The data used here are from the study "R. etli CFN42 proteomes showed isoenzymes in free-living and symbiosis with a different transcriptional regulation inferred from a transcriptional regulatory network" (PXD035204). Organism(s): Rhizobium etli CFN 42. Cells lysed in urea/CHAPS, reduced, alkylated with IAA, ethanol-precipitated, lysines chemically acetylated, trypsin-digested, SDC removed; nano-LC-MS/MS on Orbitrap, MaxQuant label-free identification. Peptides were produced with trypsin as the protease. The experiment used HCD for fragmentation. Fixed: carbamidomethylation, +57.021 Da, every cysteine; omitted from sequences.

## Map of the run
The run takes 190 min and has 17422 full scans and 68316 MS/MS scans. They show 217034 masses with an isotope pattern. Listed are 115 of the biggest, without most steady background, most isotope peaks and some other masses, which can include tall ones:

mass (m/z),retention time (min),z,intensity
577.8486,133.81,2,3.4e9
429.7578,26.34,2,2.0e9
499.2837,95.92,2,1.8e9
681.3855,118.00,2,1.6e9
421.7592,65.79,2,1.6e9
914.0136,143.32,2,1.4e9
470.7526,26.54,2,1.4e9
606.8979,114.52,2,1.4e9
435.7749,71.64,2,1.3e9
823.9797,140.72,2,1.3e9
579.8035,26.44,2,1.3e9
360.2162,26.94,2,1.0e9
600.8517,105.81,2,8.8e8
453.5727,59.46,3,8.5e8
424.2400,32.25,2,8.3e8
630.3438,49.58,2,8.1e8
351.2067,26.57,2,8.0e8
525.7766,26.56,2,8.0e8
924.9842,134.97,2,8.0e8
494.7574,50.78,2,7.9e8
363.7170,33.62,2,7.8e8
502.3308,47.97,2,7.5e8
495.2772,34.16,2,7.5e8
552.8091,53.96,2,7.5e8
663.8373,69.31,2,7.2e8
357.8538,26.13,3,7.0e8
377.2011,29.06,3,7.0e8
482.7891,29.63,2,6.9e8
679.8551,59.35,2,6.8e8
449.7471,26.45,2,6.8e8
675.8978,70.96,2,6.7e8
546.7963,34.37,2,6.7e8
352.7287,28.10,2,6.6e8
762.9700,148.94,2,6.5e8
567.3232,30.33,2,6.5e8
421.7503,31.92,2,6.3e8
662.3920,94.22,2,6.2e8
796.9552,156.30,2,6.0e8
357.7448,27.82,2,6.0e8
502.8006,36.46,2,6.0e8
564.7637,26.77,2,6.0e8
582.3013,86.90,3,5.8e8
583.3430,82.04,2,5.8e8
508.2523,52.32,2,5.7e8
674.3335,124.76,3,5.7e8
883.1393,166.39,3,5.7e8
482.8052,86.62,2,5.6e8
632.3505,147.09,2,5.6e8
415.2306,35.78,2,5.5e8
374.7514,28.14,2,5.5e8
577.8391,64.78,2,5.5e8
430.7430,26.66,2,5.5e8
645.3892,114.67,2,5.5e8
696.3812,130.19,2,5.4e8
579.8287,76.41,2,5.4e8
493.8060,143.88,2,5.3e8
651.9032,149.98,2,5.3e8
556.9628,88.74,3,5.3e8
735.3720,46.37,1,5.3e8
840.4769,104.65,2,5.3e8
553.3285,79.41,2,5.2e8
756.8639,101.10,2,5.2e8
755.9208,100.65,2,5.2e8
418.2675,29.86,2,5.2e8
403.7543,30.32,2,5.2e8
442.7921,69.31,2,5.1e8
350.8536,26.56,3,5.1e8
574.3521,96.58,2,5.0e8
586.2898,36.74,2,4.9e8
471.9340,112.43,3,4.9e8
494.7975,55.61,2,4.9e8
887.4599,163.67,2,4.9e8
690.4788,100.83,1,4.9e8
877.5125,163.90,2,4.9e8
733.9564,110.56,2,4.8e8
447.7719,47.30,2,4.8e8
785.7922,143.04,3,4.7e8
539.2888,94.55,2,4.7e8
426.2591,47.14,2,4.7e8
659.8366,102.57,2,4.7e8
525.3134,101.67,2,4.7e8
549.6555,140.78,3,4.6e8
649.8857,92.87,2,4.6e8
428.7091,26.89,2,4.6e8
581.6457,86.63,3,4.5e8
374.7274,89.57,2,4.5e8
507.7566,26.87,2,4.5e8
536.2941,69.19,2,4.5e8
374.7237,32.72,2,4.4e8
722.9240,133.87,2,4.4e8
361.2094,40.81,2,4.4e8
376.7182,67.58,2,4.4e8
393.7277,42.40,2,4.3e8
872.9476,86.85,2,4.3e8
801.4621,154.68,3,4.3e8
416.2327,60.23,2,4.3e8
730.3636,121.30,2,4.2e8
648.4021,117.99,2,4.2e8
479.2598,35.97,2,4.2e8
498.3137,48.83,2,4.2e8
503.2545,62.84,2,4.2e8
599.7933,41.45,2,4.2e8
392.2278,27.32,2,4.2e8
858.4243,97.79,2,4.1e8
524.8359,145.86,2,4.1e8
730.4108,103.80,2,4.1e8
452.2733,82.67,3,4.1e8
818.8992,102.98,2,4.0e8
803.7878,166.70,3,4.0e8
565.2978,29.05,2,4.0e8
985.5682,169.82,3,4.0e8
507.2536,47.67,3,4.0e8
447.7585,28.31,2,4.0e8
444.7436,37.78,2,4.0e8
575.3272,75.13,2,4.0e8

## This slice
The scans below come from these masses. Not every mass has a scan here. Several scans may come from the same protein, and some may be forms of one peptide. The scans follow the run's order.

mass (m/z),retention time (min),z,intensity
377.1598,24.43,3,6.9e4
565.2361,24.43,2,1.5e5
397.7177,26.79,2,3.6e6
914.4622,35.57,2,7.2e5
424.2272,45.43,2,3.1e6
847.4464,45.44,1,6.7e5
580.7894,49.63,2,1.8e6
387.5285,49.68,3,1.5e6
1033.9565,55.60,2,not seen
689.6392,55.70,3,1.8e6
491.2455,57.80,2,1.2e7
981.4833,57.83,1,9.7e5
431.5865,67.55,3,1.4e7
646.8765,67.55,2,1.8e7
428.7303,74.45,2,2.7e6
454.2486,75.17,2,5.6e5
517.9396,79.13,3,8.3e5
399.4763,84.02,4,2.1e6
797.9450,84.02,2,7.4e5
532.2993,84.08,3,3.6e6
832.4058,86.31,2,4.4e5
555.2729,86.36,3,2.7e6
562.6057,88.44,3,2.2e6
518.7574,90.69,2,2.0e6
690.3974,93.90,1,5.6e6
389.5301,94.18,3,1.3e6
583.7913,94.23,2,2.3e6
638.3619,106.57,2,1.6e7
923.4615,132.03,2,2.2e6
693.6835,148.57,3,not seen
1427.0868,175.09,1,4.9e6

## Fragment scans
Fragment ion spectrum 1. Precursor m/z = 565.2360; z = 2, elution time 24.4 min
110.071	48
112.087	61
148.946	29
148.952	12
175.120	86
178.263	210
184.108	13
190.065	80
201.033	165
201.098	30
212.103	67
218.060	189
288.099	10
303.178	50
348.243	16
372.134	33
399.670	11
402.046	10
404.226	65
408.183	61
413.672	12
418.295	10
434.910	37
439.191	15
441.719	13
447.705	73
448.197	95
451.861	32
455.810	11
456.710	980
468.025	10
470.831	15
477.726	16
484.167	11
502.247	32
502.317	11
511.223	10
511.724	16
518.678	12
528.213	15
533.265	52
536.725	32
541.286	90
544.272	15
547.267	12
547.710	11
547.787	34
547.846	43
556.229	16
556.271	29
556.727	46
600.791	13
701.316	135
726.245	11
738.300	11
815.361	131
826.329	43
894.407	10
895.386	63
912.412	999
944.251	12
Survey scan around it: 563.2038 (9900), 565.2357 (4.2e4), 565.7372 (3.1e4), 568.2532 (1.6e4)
Best hit: GCPNCHTQR
Conf.: secure, 99%
Source protein: Uncharacterized protein (RHE_CH00443, Q2KD22)
Peak identities:
175.120 → y1
303.178 → y2
404.226 → y3
541.286 → y4
701.316 → y5
815.361 → y6
408.183 → y6^2
912.412 → y7
456.710 → y7^2
536.725 → y8^2
218.060 → b2
726.245 → b6
399.670 → y6-17^2
894.407 → y7-18
895.386 → y7-17
447.705 → y7-18^2
448.197 → y7-17^2
528.213 → y8-17^2
190.065 → a2
556.229 → prec-18^2
556.727 → prec-17^2
184.108 → internal PN-28
212.103 → internal PN
372.134 → internal CPN
738.300 → internal PNCHTQ
110.071 → immonium H
112.087 → immonium R-17

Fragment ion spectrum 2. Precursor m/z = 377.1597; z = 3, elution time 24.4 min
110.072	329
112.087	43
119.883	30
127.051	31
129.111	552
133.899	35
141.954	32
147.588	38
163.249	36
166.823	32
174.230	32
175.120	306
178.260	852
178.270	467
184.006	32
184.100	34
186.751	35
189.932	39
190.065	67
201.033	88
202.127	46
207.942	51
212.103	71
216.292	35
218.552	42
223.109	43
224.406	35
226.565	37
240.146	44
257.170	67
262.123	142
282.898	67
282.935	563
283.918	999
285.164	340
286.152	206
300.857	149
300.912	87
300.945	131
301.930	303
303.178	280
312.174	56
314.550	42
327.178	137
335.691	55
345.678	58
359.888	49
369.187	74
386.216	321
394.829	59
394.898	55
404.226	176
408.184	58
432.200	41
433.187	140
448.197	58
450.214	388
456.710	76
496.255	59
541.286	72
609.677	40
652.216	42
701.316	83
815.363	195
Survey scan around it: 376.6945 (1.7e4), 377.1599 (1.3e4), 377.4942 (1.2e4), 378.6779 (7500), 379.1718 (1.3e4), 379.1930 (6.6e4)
The same neutral mass as scan 1, in a different charge state and at about the same time. The peaks in common include scan 1's y1, y2, y3, y4, y5, y6, y6^2 and y7^2.
Best hit: GCPNCHTQR
Conf.: secure, 99%
Source protein: Uncharacterized protein (RHE_CH00443, Q2KD22)
Peak identities:
175.120 → y1
303.178 → y2
404.226 → y3
541.286 → y4
701.316 → y5
815.363 → y6
408.184 → y6^2
456.710 → y7^2
286.152 → y2-17
386.216 → y3-18
448.197 → y7-17^2
190.065 → a2
110.072 → immonium H
112.087 → immonium R-17

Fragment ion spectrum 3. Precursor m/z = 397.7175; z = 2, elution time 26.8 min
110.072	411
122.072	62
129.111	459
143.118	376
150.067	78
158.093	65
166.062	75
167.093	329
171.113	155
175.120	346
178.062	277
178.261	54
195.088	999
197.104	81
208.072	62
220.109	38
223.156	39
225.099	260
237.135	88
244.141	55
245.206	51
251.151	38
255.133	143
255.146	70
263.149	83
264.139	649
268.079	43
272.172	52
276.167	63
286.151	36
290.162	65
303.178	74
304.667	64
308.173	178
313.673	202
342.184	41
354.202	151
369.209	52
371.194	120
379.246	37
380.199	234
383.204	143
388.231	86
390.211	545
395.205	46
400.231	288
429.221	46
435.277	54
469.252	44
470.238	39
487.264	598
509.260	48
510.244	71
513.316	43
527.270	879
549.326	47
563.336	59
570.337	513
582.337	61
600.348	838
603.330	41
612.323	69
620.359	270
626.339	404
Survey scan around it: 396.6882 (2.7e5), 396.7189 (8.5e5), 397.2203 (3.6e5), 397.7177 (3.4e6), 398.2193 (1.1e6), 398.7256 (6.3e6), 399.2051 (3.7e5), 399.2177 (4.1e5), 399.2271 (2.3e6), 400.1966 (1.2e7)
Best hit: GHLSPGAR
Conf.: secure, 99%
Source protein: N-acetylglucosamine-6-phosphate deacetylase protein (nagA, Q2K305)
Peak identities:
175.120 → y1
303.178 → y3
400.231 → y4
487.264 → y5
600.348 → y6
369.209 → y7^2
195.088 → b2
308.173 → b3
395.205 → b4
158.093 → y1-17
286.151 → y3-17
383.204 → y4-17
469.252 → y5-18
470.238 → y5-17
582.337 → y6-18
290.162 → b3-18
167.093 → a2
110.072 → immonium H

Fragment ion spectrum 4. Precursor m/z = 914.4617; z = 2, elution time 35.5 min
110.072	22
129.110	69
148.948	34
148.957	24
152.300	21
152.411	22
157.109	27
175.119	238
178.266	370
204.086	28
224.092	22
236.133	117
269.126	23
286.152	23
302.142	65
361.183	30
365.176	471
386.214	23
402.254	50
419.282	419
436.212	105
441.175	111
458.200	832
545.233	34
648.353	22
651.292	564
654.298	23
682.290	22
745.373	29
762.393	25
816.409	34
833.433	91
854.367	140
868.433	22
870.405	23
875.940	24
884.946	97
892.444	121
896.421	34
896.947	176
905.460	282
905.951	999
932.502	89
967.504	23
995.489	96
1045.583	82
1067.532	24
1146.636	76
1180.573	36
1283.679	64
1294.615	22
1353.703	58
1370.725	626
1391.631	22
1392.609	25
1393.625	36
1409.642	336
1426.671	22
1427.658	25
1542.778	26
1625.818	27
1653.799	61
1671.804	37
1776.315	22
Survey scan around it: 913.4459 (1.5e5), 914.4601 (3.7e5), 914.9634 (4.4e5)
Best hit: unassigned

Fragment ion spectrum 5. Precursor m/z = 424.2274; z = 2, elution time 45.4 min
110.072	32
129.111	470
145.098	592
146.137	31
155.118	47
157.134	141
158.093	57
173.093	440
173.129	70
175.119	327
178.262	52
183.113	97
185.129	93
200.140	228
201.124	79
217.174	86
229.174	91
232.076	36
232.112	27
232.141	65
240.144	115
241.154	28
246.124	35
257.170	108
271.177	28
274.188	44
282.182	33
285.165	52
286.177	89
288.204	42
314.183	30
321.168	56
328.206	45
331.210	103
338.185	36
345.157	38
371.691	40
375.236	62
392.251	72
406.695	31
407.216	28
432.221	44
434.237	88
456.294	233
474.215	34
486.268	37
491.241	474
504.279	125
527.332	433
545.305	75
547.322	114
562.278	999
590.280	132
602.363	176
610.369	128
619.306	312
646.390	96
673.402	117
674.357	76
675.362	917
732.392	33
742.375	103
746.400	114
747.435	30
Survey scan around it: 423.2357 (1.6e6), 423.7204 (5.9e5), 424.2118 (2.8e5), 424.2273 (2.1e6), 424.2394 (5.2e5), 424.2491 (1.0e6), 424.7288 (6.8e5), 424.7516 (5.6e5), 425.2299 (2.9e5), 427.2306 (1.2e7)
Best hit: TALACVGR
Conf.: secure, 99%
Source protein: Adenylate cyclase protein (cyaG1, Q2K3Y1)
Peak identities:
175.119 → y1
232.141 → y2
331.210 → y3
491.241 → y4
246.124 → y4^2
562.278 → y5
675.362 → y6
338.185 → y6^2
746.400 → y7
173.093 → b2
286.177 → b3
158.093 → y1-17
314.183 → y3-17
474.215 → y4-17
145.098 → a2
157.134 → internal AL-28
185.129 → internal AL
232.076 → internal AC
345.157 → internal LAC

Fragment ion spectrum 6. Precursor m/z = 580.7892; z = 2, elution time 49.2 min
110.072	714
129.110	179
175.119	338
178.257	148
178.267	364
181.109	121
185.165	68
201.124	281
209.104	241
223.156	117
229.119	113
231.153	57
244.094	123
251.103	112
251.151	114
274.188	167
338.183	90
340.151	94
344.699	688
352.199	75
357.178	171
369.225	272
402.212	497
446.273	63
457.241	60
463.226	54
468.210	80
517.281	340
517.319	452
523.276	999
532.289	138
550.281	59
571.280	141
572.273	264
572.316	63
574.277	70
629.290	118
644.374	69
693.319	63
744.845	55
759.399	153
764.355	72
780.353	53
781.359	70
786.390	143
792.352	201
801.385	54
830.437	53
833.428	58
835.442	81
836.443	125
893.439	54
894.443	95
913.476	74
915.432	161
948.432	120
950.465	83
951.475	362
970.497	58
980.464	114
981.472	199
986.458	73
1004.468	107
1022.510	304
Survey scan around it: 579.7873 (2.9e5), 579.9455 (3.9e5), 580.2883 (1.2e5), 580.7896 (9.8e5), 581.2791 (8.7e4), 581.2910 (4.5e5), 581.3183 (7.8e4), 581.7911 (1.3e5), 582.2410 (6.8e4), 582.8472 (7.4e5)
Best hit: DLEDRYPPR
Conf.: secure, 99%
Source protein: Xylose ABC transporter, ATP-binding protein (gguA, Q2K5F6)
Peak identities:
175.119 → y1
369.225 → y3
532.289 → y4
344.699 → y5^2
402.212 → y6^2
523.276 → y8^2
229.119 → b2
629.290 → b5
792.352 → b6
986.458 → b8
352.199 → y3-17
786.390 → y6-17
915.432 → y7-17
340.151 → b3-18
201.124 → a2
764.355 → a6
572.273 → prec-17^2
Probably mixed in: HLMTHHSLSPEEYR/3 at m/z 579.61, with b2 251.151, y2 338.183, y5 693.319, y6 780.353, y7 893.439, y8 980.464

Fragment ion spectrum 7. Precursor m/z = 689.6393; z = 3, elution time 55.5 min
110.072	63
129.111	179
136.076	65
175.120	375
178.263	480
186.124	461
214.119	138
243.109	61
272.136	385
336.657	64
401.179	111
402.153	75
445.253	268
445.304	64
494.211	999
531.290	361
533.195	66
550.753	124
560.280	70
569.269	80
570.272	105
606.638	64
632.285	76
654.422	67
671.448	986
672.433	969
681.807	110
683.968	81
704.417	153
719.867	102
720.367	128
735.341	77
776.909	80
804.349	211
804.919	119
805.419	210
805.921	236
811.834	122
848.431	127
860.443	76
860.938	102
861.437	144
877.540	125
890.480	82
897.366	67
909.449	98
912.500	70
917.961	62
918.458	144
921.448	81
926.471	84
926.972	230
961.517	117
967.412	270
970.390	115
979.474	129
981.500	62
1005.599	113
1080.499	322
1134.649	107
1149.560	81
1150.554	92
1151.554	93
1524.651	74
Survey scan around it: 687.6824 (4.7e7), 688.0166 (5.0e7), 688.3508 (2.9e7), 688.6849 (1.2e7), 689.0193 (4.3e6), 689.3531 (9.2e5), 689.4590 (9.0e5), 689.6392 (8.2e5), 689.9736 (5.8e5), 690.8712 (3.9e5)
Best hit: RRDDEEADIYDEDGNVR
Conf.: secure, 99%
Source protein: Magnesium transporter MgtE (RHE_CH02218, Q2K837)
Peak identities:
175.120 → y1
445.253 → y4
560.280 → y5
804.349 → y7
967.412 → y8
1080.499 → y9
1524.651 → y13
272.136 → b4^2
336.657 → b5^2
401.179 → b6^2
494.211 → b8^2
550.753 → b9^2
632.285 → b10^2
811.834 → b13^2
897.366 → b15^2
970.390 → b8-17
683.968 → prec-17^3
136.076 → immonium Y

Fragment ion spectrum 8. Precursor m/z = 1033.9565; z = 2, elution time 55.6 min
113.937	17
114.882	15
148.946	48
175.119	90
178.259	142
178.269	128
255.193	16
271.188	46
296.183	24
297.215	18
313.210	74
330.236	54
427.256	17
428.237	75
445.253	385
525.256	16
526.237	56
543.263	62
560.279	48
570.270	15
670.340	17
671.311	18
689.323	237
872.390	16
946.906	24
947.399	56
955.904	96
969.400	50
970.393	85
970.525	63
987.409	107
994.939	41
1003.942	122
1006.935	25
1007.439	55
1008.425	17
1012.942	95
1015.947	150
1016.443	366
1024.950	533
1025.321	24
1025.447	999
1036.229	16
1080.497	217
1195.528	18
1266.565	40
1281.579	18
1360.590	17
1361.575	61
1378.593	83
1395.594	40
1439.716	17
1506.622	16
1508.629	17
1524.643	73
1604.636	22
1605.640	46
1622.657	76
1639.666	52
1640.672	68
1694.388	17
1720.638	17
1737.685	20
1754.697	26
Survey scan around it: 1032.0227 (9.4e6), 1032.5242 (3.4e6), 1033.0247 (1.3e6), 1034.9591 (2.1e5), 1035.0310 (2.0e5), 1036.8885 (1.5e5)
The same neutral mass as scan 7, at another charge and at about the same time. Recurring here: that scan's y1, y4, y5, y9 and y13.
Best hit: RRDDEEADIYDEDGNVR
Conf.: secure, 99%
Source protein: Magnesium transporter MgtE (RHE_CH02218, Q2K837)
Peak identities:
175.119 → y1
445.253 → y4
560.279 → y5
689.323 → y6
1080.497 → y9
1195.528 → y10
1266.565 → y11
1395.594 → y12
1524.643 → y13
1639.666 → y14
1754.697 → y15
955.904 → y16^2
313.210 → b2
428.237 → b3
543.263 → b4
872.390 → b7
987.409 → b8
1378.593 → b11
1622.657 → b13
946.906 → b16^2
671.311 → y6-18
1506.622 → y13-18
1737.685 → y15-17
947.399 → y16-17^2
296.183 → b2-17
525.256 → b4-18
526.237 → b4-17
969.400 → b8-18
970.393 → b8-17
1360.590 → b11-18
1361.575 → b11-17
1604.636 → b13-18
1605.640 → b13-17
1024.950 → prec-18^2
1025.447 → prec-17^2
1640.672 → y14 iso1

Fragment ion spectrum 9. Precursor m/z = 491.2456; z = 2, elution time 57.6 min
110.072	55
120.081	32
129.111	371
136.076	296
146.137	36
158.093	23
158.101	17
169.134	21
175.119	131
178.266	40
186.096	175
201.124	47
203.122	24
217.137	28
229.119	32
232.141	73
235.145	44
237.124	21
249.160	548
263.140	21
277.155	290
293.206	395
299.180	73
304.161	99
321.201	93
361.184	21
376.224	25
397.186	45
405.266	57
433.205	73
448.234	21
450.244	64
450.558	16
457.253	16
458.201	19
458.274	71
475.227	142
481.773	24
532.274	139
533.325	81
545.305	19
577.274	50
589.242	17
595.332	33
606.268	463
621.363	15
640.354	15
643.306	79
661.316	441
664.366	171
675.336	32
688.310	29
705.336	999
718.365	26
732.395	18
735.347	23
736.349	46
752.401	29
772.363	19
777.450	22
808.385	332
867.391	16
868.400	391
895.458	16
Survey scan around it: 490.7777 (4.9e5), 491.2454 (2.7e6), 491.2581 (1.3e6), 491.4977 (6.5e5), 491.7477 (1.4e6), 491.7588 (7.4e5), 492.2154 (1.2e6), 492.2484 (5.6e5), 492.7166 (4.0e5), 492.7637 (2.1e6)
Best hit: IYVMNEGR
Conf.: secure, 99%
Source protein: Xylose ABC transporter, ATP-binding protein (gguA, Q2K5F6)
Peak identities:
175.119 → y1
232.141 → y2
361.184 → y3
475.227 → y4
606.268 → y5
705.336 → y6
868.400 → y7
277.155 → b2
376.224 → b3
158.093 → y1-17
458.201 → y4-17
589.242 → y5-17
688.310 → y6-17
249.160 → a2
235.145 → internal YV-28
263.140 → internal YV
136.076 → immonium Y

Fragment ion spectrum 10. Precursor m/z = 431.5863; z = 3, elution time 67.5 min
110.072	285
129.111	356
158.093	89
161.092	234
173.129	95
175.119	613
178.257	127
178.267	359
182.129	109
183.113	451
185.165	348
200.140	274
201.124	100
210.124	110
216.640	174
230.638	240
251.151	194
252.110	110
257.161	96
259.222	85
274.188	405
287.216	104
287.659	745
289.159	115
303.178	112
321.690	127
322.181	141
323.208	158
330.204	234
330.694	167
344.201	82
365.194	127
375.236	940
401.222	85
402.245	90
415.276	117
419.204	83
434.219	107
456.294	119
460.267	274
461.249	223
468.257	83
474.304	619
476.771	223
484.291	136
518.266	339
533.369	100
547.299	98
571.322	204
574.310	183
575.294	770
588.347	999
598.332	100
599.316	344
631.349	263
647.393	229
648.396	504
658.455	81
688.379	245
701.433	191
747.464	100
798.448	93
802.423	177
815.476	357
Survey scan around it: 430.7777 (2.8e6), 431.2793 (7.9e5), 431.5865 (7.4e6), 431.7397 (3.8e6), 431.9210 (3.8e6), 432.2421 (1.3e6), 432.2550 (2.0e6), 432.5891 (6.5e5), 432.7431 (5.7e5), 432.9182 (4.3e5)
Best hit: QVLHNINVTVR
Conf.: secure, 99%
Source protein: Xylose ABC transporter, ATP-binding protein (gguA, Q2K5F6)
Peak identities:
175.119 → y1
274.188 → y2
375.236 → y3
474.304 → y4
588.347 → y5
701.433 → y6
815.476 → y7
476.771 → y8^2
158.093 → y1-17
257.161 → y2-17
456.294 → y4-18
571.322 → y5-17
798.448 → y7-17
468.257 → y8-17^2
210.124 → b2-18
323.208 → b3-18
460.267 → b4-18
461.249 → b4-17
230.638 → b4-18^2
574.310 → b5-18
575.294 → b5-17
287.659 → b5-18^2
688.379 → b6-17
344.201 → b6-18^2
802.423 → b7-17
401.222 → b7-18^2
200.140 → a2
173.129 → internal VT-28
183.113 → internal VT-18
201.124 → internal VT
251.151 → internal LH
252.110 → internal HN
365.194 → internal LHN
110.072 → immonium H

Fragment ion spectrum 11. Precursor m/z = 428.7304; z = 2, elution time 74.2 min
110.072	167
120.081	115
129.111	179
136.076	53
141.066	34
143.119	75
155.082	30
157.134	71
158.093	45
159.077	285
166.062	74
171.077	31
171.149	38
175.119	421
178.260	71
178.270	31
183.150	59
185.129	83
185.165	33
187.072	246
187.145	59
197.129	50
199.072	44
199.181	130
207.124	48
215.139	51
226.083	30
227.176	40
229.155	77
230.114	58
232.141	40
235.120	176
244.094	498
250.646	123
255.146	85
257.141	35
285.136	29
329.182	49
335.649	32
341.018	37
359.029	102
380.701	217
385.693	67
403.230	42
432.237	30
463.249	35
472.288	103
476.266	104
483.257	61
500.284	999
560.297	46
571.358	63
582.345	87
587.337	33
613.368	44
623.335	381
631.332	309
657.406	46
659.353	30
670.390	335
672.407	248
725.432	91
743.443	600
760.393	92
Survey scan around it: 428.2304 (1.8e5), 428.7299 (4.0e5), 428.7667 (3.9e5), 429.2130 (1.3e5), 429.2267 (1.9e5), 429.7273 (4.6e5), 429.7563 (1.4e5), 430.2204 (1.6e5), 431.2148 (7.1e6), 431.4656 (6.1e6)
Best hit: DAGLPLDR
Conf.: secure, 99%
Source protein: Adenylate cyclase protein (cyaG1, Q2K3Y1)
Peak identities:
175.119 → y1
403.230 → y3
500.284 → y4
250.646 → y4^2
613.368 → y5
670.390 → y6
187.072 → b2
244.094 → b3
158.093 → y1-17
483.257 → y4-17
226.083 → b3-18
159.077 → a2

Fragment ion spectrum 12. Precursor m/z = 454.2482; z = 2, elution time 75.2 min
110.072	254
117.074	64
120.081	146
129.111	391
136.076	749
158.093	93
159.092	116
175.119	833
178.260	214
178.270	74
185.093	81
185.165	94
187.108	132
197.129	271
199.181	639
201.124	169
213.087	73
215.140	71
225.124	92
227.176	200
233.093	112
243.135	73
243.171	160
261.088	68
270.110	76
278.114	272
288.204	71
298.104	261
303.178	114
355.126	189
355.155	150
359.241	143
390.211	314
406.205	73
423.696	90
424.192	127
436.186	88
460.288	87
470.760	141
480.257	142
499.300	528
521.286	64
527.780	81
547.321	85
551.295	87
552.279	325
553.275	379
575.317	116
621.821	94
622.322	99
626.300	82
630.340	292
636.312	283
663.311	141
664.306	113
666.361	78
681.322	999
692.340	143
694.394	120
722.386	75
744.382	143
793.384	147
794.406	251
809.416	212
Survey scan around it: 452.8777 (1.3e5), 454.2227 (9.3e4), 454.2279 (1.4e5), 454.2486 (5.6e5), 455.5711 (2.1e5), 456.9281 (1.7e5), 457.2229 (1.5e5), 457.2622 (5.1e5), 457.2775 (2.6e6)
Best hit: LLEVYDR
Conf.: favoured, 75%
Competing matches: something else [outside chance, 25%]
Source protein: Tyrosine recombinase XerC (xerC, Q2K3G1), if the peptide is right
Peak identities:
175.119 → y1
552.279 → y4
681.322 → y5
794.406 → y6
227.176 → b2
158.093 → y1-17
436.186 → y3-17
663.311 → y5-18
199.181 → a2
136.076 → immonium Y

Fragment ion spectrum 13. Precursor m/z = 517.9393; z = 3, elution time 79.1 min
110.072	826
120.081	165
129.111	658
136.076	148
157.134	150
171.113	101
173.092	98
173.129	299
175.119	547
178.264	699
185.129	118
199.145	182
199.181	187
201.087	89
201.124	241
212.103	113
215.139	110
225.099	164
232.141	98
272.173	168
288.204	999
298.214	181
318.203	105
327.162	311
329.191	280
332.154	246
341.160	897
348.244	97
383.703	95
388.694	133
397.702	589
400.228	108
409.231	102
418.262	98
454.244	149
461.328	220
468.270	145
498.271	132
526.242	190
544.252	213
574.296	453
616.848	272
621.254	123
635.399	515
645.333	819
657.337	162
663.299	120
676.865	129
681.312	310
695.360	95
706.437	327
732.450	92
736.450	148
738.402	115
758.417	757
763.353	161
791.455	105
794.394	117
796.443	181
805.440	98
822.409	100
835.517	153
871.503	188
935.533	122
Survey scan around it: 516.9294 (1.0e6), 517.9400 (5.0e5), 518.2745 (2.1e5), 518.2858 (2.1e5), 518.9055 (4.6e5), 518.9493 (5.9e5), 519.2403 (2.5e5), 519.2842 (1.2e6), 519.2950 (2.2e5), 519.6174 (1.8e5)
Best hit: HSFATHLLAGGGDLR
Conf.: secure, 99%
Source protein: Tyrosine recombinase XerC (xerC, Q2K3G1)
Peak identities:
175.119 → y1
288.204 → y2
574.296 → y6
645.333 → y7
758.417 → y8
871.503 → y9
225.099 → b2
544.252 → b5
681.312 → b6
341.160 → b6^2
794.394 → b7
397.702 → b7^2
454.244 → b8^2
526.242 → b5-18
663.299 → b6-18
332.154 → b6-18^2
388.694 → b7-18^2
157.134 → internal LA-28
173.092 → internal AT
185.129 → internal LA
298.214 → internal LLA
110.072 → immonium H
120.081 → immonium F

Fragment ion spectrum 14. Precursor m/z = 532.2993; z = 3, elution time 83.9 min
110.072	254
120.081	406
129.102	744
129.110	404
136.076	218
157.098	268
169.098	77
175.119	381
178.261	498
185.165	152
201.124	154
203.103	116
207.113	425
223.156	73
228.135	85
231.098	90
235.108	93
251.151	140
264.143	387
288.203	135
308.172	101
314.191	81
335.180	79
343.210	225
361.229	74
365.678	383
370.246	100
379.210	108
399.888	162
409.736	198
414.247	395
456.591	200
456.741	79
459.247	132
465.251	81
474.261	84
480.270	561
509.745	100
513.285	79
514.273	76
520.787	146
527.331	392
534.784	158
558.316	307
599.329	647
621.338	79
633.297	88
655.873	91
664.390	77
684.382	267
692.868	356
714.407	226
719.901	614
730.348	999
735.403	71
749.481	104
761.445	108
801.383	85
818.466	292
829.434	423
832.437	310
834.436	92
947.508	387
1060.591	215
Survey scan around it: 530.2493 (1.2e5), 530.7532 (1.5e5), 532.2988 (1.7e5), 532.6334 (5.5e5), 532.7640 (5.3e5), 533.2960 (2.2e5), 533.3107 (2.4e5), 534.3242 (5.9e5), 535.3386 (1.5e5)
Best hit: GVAGLHLEGPHLAPAR
Conf.: secure, 99%
Source protein: N-acetylglucosamine-6-phosphate deacetylase protein (nagA, Q2K305)
Peak identities:
175.119 → y1
343.210 → y3
414.247 → y4
527.331 → y5
664.390 → y6
761.445 → y7
818.466 → y8
409.736 → y8^2
947.508 → y9
474.261 → y9^2
1060.591 → y10
599.329 → y11^2
655.873 → y12^2
684.382 → y13^2
456.591 → y13^3
719.901 → y14^2
480.270 → y14^3
157.098 → b2
228.135 → b3
534.784 → b11^2
465.251 → y9-18^2
129.102 → a2
169.098 → internal AP
223.156 → internal LH-28
251.151 → internal LH
308.172 → internal GLH
379.210 → internal AGLH
110.072 → immonium H

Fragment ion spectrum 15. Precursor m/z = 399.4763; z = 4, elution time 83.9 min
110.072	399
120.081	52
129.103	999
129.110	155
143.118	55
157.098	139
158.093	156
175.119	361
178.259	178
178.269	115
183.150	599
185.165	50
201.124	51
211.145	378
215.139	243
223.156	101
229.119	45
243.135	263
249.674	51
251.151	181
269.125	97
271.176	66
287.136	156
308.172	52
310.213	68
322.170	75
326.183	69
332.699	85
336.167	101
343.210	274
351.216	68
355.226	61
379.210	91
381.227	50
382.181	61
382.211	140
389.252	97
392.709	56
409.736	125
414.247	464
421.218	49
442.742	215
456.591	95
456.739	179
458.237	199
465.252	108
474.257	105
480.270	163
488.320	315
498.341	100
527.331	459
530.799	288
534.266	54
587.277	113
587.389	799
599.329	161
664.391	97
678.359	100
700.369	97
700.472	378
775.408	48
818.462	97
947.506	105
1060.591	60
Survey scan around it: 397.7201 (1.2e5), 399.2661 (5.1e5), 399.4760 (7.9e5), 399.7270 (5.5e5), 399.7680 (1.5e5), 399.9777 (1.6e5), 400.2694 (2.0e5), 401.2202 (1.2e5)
Same neutral mass as scan 14, in a different charge state and at about the same time. Recurring here: scan 14's y8, y8^2, y9, y9^2, y10, y11^2, y13^3 and y14^3.
Best hit: GVAGLHLEGPHLAPAR
Conf.: secure, 99%
Source protein: N-acetylglucosamine-6-phosphate deacetylase protein (nagA, Q2K305)
Peak identities:
175.119 → y1
343.210 → y3
414.247 → y4
527.331 → y5
664.391 → y6
332.699 → y6^2
381.227 → y7^2
818.462 → y8
409.736 → y8^2
947.506 → y9
474.257 → y9^2
1060.591 → y10
530.799 → y10^2
599.329 → y11^2
456.591 → y13^3
480.270 → y14^3
157.098 → b2
158.093 → y1-17
326.183 → y3-17
465.252 → y9-18^2
129.103 → a2
215.139 → internal LE-28
223.156 → internal LH-28
243.135 → internal LE
251.151 → internal LH
308.172 → internal GLH
379.210 → internal AGLH
110.072 → immonium H

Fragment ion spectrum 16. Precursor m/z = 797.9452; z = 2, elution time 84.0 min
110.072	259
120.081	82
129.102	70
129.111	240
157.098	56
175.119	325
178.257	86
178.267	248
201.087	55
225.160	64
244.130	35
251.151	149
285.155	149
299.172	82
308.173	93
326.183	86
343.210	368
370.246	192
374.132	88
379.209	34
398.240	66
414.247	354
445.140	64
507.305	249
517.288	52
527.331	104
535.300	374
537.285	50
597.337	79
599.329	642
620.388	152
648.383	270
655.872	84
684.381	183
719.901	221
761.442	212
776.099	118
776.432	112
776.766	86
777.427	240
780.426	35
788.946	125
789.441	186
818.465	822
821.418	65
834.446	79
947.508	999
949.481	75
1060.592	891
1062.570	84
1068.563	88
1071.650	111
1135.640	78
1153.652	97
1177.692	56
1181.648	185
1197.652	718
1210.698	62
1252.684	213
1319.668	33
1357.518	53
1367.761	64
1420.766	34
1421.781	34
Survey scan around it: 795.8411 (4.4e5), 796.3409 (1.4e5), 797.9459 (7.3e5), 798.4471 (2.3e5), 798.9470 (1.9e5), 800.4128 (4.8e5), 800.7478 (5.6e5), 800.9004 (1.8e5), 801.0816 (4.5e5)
The same neutral mass as scan 14, in a different charge state and at about the same time. The peaks in common include that scan's y7, y8, y9, y10, y11^2, y12^2, y13^2 and y14^2.
Best hit: GVAGLHLEGPHLAPAR
Conf.: secure, 99%
Source protein: N-acetylglucosamine-6-phosphate deacetylase protein (nagA, Q2K305)
Peak identities:
175.119 → y1
343.210 → y3
414.247 → y4
527.331 → y5
761.442 → y7
818.465 → y8
947.508 → y9
1060.592 → y10
1197.652 → y11
599.329 → y11^2
655.872 → y12^2
1367.761 → y13
684.381 → y13^2
719.901 → y14^2
157.098 → b2
285.155 → b4
398.240 → b5
535.300 → b6
648.383 → b7
777.427 → b8
834.446 → b9
1068.563 → b11
1181.648 → b12
1252.684 → b13
1420.766 → b15
326.183 → y3-17
517.288 → b6-18
129.102 → a2
370.246 → a5
507.305 → a6
620.388 → a7
1153.652 → a12
788.946 → prec-18^2
251.151 → internal LH
308.173 → internal GLH
379.209 → internal AGLH
110.072 → immonium H
789.441 → prec-18^2 iso1
1421.781 → b15 iso1

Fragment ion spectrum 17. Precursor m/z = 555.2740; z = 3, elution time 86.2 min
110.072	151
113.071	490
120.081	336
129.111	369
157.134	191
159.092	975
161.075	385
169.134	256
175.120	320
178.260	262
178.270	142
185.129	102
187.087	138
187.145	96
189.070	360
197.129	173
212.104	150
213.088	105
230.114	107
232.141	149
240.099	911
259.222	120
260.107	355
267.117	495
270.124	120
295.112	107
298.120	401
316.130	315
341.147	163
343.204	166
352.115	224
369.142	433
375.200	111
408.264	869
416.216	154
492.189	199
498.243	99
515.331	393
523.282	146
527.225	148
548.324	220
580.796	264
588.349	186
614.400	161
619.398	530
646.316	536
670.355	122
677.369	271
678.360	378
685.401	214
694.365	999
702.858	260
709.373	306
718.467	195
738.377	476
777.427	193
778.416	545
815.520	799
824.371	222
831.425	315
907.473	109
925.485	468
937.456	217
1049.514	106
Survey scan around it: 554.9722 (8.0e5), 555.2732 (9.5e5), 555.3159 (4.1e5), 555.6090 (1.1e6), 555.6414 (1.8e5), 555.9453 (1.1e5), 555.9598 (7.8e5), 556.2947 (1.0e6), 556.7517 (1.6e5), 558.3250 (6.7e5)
Best hit: GMALMDTLHPVHEGR
Conf.: secure, 99%
Source protein: Adenylate cyclase protein (cyaG1, Q2K3Y1)
Peak identities:
175.120 → y1
232.141 → y2
498.243 → y4
694.365 → y6
831.425 → y7
416.216 → y7^2
523.282 → y9^2
580.796 → y10^2
646.316 → y11^2
702.858 → y12^2
738.377 → y13^2
189.070 → b2
260.107 → b3
161.075 → a2
110.072 → immonium H

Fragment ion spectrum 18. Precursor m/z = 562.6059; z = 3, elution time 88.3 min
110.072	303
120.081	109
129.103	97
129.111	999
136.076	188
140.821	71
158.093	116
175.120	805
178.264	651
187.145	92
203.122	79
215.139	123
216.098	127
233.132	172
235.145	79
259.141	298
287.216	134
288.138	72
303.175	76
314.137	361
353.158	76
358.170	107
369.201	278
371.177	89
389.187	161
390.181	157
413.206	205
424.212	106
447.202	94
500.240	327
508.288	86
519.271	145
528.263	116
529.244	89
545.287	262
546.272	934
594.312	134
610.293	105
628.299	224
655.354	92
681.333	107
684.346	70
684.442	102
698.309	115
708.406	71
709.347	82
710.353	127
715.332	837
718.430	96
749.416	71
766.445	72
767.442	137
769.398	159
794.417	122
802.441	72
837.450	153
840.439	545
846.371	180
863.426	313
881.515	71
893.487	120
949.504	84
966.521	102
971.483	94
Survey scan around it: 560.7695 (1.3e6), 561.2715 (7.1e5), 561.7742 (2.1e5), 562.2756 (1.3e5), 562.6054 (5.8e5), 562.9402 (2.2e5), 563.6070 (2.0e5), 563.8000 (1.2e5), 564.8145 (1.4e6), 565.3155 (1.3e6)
Best hit: GVTHLFNAMSQMGHR
Conf.: secure, 99%
Source protein: N-acetylglucosamine-6-phosphate deacetylase protein (nagA, Q2K305)
Peak identities:
175.120 → y1
369.201 → y3
500.240 → y4
628.299 → y5
715.332 → y6
358.170 → y6^2
846.371 → y7
508.288 → b5
655.354 → b6
769.398 → b7
840.439 → b8
971.483 → b9
158.093 → y1-17
698.309 → y6-17
129.103 → a2
110.072 → immonium H
120.081 → immonium F

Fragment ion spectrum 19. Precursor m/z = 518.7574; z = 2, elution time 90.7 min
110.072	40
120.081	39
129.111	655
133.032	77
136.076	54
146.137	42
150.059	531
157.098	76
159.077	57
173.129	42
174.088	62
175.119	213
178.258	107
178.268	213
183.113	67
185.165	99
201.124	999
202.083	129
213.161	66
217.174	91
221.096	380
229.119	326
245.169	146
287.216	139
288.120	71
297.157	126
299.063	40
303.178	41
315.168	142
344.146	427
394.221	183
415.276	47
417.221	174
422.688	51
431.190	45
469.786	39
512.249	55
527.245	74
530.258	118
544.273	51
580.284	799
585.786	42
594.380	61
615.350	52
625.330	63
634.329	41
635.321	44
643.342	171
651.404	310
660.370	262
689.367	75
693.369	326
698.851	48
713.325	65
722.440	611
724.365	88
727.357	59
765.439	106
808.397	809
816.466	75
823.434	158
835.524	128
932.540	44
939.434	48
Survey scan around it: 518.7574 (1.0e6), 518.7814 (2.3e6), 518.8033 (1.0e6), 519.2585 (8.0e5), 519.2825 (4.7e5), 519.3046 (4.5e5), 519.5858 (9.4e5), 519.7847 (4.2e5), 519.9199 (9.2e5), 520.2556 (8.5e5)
Best hit: DLDIYNAGR
Conf.: secure, 99%
Source protein: Magnesium transporter MgtE (RHE_CH02218, Q2K837)
Peak identities:
175.119 → y1
303.178 → y3
417.221 → y4
580.284 → y5
693.369 → y6
808.397 → y7
229.119 → b2
344.146 → b3
201.124 → a2
136.076 → immonium Y

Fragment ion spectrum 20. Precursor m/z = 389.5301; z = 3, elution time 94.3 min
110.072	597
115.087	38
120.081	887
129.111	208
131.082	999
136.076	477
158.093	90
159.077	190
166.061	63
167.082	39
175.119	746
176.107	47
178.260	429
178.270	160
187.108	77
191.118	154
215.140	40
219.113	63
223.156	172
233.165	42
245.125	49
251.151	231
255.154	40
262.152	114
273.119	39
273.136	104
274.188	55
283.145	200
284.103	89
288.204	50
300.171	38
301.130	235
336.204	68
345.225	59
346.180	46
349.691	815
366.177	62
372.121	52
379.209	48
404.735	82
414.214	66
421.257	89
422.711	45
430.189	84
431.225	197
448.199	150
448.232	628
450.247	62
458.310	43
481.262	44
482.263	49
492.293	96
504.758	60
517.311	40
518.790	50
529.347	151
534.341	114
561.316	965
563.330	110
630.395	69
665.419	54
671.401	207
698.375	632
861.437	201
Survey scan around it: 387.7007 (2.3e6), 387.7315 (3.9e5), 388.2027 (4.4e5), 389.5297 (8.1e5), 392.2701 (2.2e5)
Best hit: SAFYHLWSR
Conf.: secure, 99%
Source protein: Adenylate cyclase protein (cyaG1, Q2K3Y1)
Peak identities:
175.119 → y1
262.152 → y2
448.232 → y3
561.316 → y4
698.375 → y5
349.691 → y5^2
861.437 → y6
431.225 → y6^2
504.758 → y7^2
159.077 → b2
158.093 → y1-17
245.125 → y2-17
422.711 → y6-17^2
131.082 → a2
191.118 → internal AF-28
219.113 → internal AF
223.156 → internal HL-28
251.151 → internal HL
273.136 → internal YH-28
300.171 → internal LW
301.130 → internal YH
414.214 → internal YHL
448.199 → internal FYH
110.072 → immonium H
120.081 → immonium F
136.076 → immonium Y

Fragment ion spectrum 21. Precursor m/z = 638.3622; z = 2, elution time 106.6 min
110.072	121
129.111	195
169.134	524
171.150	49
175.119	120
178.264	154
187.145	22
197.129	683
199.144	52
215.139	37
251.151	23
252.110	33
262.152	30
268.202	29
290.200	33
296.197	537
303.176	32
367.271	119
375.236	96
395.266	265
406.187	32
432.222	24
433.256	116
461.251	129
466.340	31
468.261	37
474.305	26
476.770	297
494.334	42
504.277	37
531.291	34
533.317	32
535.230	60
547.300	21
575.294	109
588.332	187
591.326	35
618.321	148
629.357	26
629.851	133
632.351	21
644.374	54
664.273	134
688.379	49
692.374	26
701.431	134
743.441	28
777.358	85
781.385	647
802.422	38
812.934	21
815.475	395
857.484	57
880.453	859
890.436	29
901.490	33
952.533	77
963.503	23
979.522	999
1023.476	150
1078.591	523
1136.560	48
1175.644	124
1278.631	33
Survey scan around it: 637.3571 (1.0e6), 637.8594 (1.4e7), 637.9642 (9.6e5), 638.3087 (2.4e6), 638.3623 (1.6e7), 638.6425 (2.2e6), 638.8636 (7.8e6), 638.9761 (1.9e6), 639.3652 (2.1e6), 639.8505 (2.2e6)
Compared with scan 10, the neutral mass is about 17.03 Da lighter. Recurring here: that scan's y1, y3, y4, y6, y7 and y8^2.
Best hit: [Gln->pyro-Glu]-QVLHNINVTVR
Conf.: secure, 98%
Source protein: Xylose ABC transporter, ATP-binding protein (gguA, Q2K5F6)
Peak identities:
175.119 → y1
375.236 → y3
474.305 → y4
701.431 → y6
815.475 → y7
952.533 → y8
476.770 → y8^2
533.317 → y9^2
461.251 → b4
575.294 → b5
688.379 → b6
802.422 → b7
901.490 → b8
468.261 → y8-17^2
296.197 → a3
433.256 → a4
547.300 → a5
629.357 → prec-18^2
629.851 → prec-17^2
110.072 → immonium H
Probably mixed in: VPVVVYNELSR/2 at m/z 637.86, with b2 197.129, y2 262.152, b4 395.266, b5 494.334, y4 504.277, y5 618.321, y6 781.385, y7 880.453, y8 979.522, y9 1078.591, y10 1175.644

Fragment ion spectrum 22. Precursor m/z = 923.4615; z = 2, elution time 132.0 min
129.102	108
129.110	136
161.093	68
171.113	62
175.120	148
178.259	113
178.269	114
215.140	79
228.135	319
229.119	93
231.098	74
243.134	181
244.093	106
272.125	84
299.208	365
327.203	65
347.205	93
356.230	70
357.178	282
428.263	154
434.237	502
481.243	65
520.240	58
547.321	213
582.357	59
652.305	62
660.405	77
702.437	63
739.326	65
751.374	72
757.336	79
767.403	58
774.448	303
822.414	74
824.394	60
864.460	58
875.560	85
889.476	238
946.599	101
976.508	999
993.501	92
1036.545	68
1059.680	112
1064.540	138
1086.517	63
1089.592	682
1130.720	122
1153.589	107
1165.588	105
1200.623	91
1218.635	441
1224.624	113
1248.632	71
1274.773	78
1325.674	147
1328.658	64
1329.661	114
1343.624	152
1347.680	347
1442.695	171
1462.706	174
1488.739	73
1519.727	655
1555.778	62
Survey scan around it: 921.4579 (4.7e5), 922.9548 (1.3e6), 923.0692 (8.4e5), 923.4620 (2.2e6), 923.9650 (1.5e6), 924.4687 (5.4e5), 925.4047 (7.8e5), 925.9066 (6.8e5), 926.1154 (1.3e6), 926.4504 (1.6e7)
Best hit: LGGVGDEELSDNLISTAR
Conf.: secure, 99%
Source protein: Magnesium transporter MgtE (RHE_CH02218, Q2K837)
Peak identities:
175.120 → y1
347.205 → y3
434.237 → y4
547.321 → y5
660.405 → y6
774.448 → y7
889.476 → y8
976.508 → y9
1089.592 → y10
1218.635 → y11
1347.680 → y12
1462.706 → y13
1519.727 → y14
171.113 → b2
228.135 → b3
327.203 → b4
757.336 → b8
1200.623 → y11-18
1329.661 → y12-18
481.243 → b6-18
739.326 → b8-18
299.208 → a4
215.140 → internal EL-28
243.134 → internal EL
272.125 → internal VGD

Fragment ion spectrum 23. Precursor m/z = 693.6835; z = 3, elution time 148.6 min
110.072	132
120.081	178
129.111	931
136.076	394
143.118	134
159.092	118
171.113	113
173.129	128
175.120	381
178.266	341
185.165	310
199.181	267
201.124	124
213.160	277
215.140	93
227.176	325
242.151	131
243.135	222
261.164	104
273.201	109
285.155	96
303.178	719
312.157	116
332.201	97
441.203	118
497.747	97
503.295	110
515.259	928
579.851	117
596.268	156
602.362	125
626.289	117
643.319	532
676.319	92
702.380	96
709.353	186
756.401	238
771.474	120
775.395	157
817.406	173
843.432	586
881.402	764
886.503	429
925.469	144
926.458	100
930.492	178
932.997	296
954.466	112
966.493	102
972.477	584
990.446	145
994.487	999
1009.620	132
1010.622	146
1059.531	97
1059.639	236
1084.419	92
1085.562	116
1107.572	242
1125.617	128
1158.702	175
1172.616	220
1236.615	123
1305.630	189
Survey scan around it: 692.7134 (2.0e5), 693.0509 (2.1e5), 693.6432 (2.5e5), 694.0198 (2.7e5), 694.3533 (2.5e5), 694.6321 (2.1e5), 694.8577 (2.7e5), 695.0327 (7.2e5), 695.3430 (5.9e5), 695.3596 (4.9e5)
Best hit: LHESEIGDLLESIQPDQR
Conf.: secure, 98%
Source protein: Magnesium transporter MgtE (RHE_CH02218, Q2K837)
Peak identities:
175.120 → y1
303.178 → y2
515.259 → y4
643.319 → y5
756.401 → y6
843.432 → y7
972.477 → y8
1085.562 → y9
596.268 → b5
709.353 → b6
881.402 → b8
441.203 → b8^2
994.487 → b9
497.747 → b9^2
1107.572 → b10
1236.615 → b11
626.289 → y5-17
954.466 → y8-18
1305.630 → b12-18
966.493 → a9
143.118 → internal IG-28
171.113 → internal IG
173.129 → internal SI-28
199.181 → internal LL-28
201.124 → internal SI
215.140 → internal EI-28
227.176 → internal LL
242.151 → internal IQ
243.135 → internal EI
110.072 → immonium H

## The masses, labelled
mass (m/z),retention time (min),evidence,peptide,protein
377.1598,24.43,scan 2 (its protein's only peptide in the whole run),GCPNCHTQR,Uncharacterized protein (Q2KD22) (rests on one peptide)
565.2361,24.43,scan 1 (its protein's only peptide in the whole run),GCPNCHTQR,Uncharacterized protein (Q2KD22) (rests on one peptide)
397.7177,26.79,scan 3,GHLSPGAR,nagA
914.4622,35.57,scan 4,unknown,-
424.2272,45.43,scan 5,TALACVGR,cyaG1
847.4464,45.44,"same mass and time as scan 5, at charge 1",TALACVGR,cyaG1
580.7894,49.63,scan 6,DLEDRYPPR,gguA
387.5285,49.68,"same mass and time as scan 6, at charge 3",DLEDRYPPR,gguA
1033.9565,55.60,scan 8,RRDDEEADIYDEDGNVR,Magnesium transporter MgtE (Q2K837)
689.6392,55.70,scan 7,RRDDEEADIYDEDGNVR,Magnesium transporter MgtE (Q2K837)
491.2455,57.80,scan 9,IYVMNEGR,gguA
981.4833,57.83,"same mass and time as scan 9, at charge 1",IYVMNEGR,gguA
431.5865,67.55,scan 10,QVLHNINVTVR,gguA
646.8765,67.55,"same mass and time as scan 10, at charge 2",QVLHNINVTVR,gguA
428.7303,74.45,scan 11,DAGLPLDR,cyaG1
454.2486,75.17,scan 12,LLEVYDR (uncertain),"xerC, if the peptide is right"
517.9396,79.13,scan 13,HSFATHLLAGGGDLR,xerC
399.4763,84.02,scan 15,GVAGLHLEGPHLAPAR,nagA
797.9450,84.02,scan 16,GVAGLHLEGPHLAPAR,nagA
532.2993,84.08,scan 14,GVAGLHLEGPHLAPAR,nagA
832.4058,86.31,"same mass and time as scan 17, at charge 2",GMALMDTLHPVHEGR,cyaG1
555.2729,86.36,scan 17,GMALMDTLHPVHEGR,cyaG1
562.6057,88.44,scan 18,GVTHLFNAMSQMGHR,nagA
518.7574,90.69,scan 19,DLDIYNAGR,Magnesium transporter MgtE (Q2K837)
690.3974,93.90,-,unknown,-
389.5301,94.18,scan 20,SAFYHLWSR,cyaG1
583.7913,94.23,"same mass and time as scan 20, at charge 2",SAFYHLWSR,cyaG1
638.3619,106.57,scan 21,[Gln->pyro-Glu]-QVLHNINVTVR,gguA
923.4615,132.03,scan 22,LGGVGDEELSDNLISTAR,Magnesium transporter MgtE (Q2K837)
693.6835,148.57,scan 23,LHESEIGDLLESIQPDQR,Magnesium transporter MgtE (Q2K837)
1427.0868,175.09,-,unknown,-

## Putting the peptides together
- Scans 3, 14, 15, 16 and 18: 3 peptides of N-acetylglucosamine-6-phosphate deacetylase protein (nagA, Q2K305). These scans cover residues 121-136, 212-226 and 354-361 of its 383 residues.
- Scans 5, 11, 17 and 20: 4 peptides of Adenylate cyclase protein (cyaG1, Q2K3Y1). These scans cover residues 36-58, 89-97 and 376-383 of its 405 residues.
- Scans 6, 9, 10 and 21: 3 peptides of Xylose ABC transporter, ATP-binding protein (gguA, Q2K5F6). These scans cover residues 238-246, 271-281 and 471-478 of its 505 residues.
- Scans 7, 8, 19, 22 and 23: 4 peptides of Magnesium transporter MgtE (RHE_CH02218, Q2K837). These scans cover residues 10-26, 52-69, 284-301 and 364-372 of its 468 residues.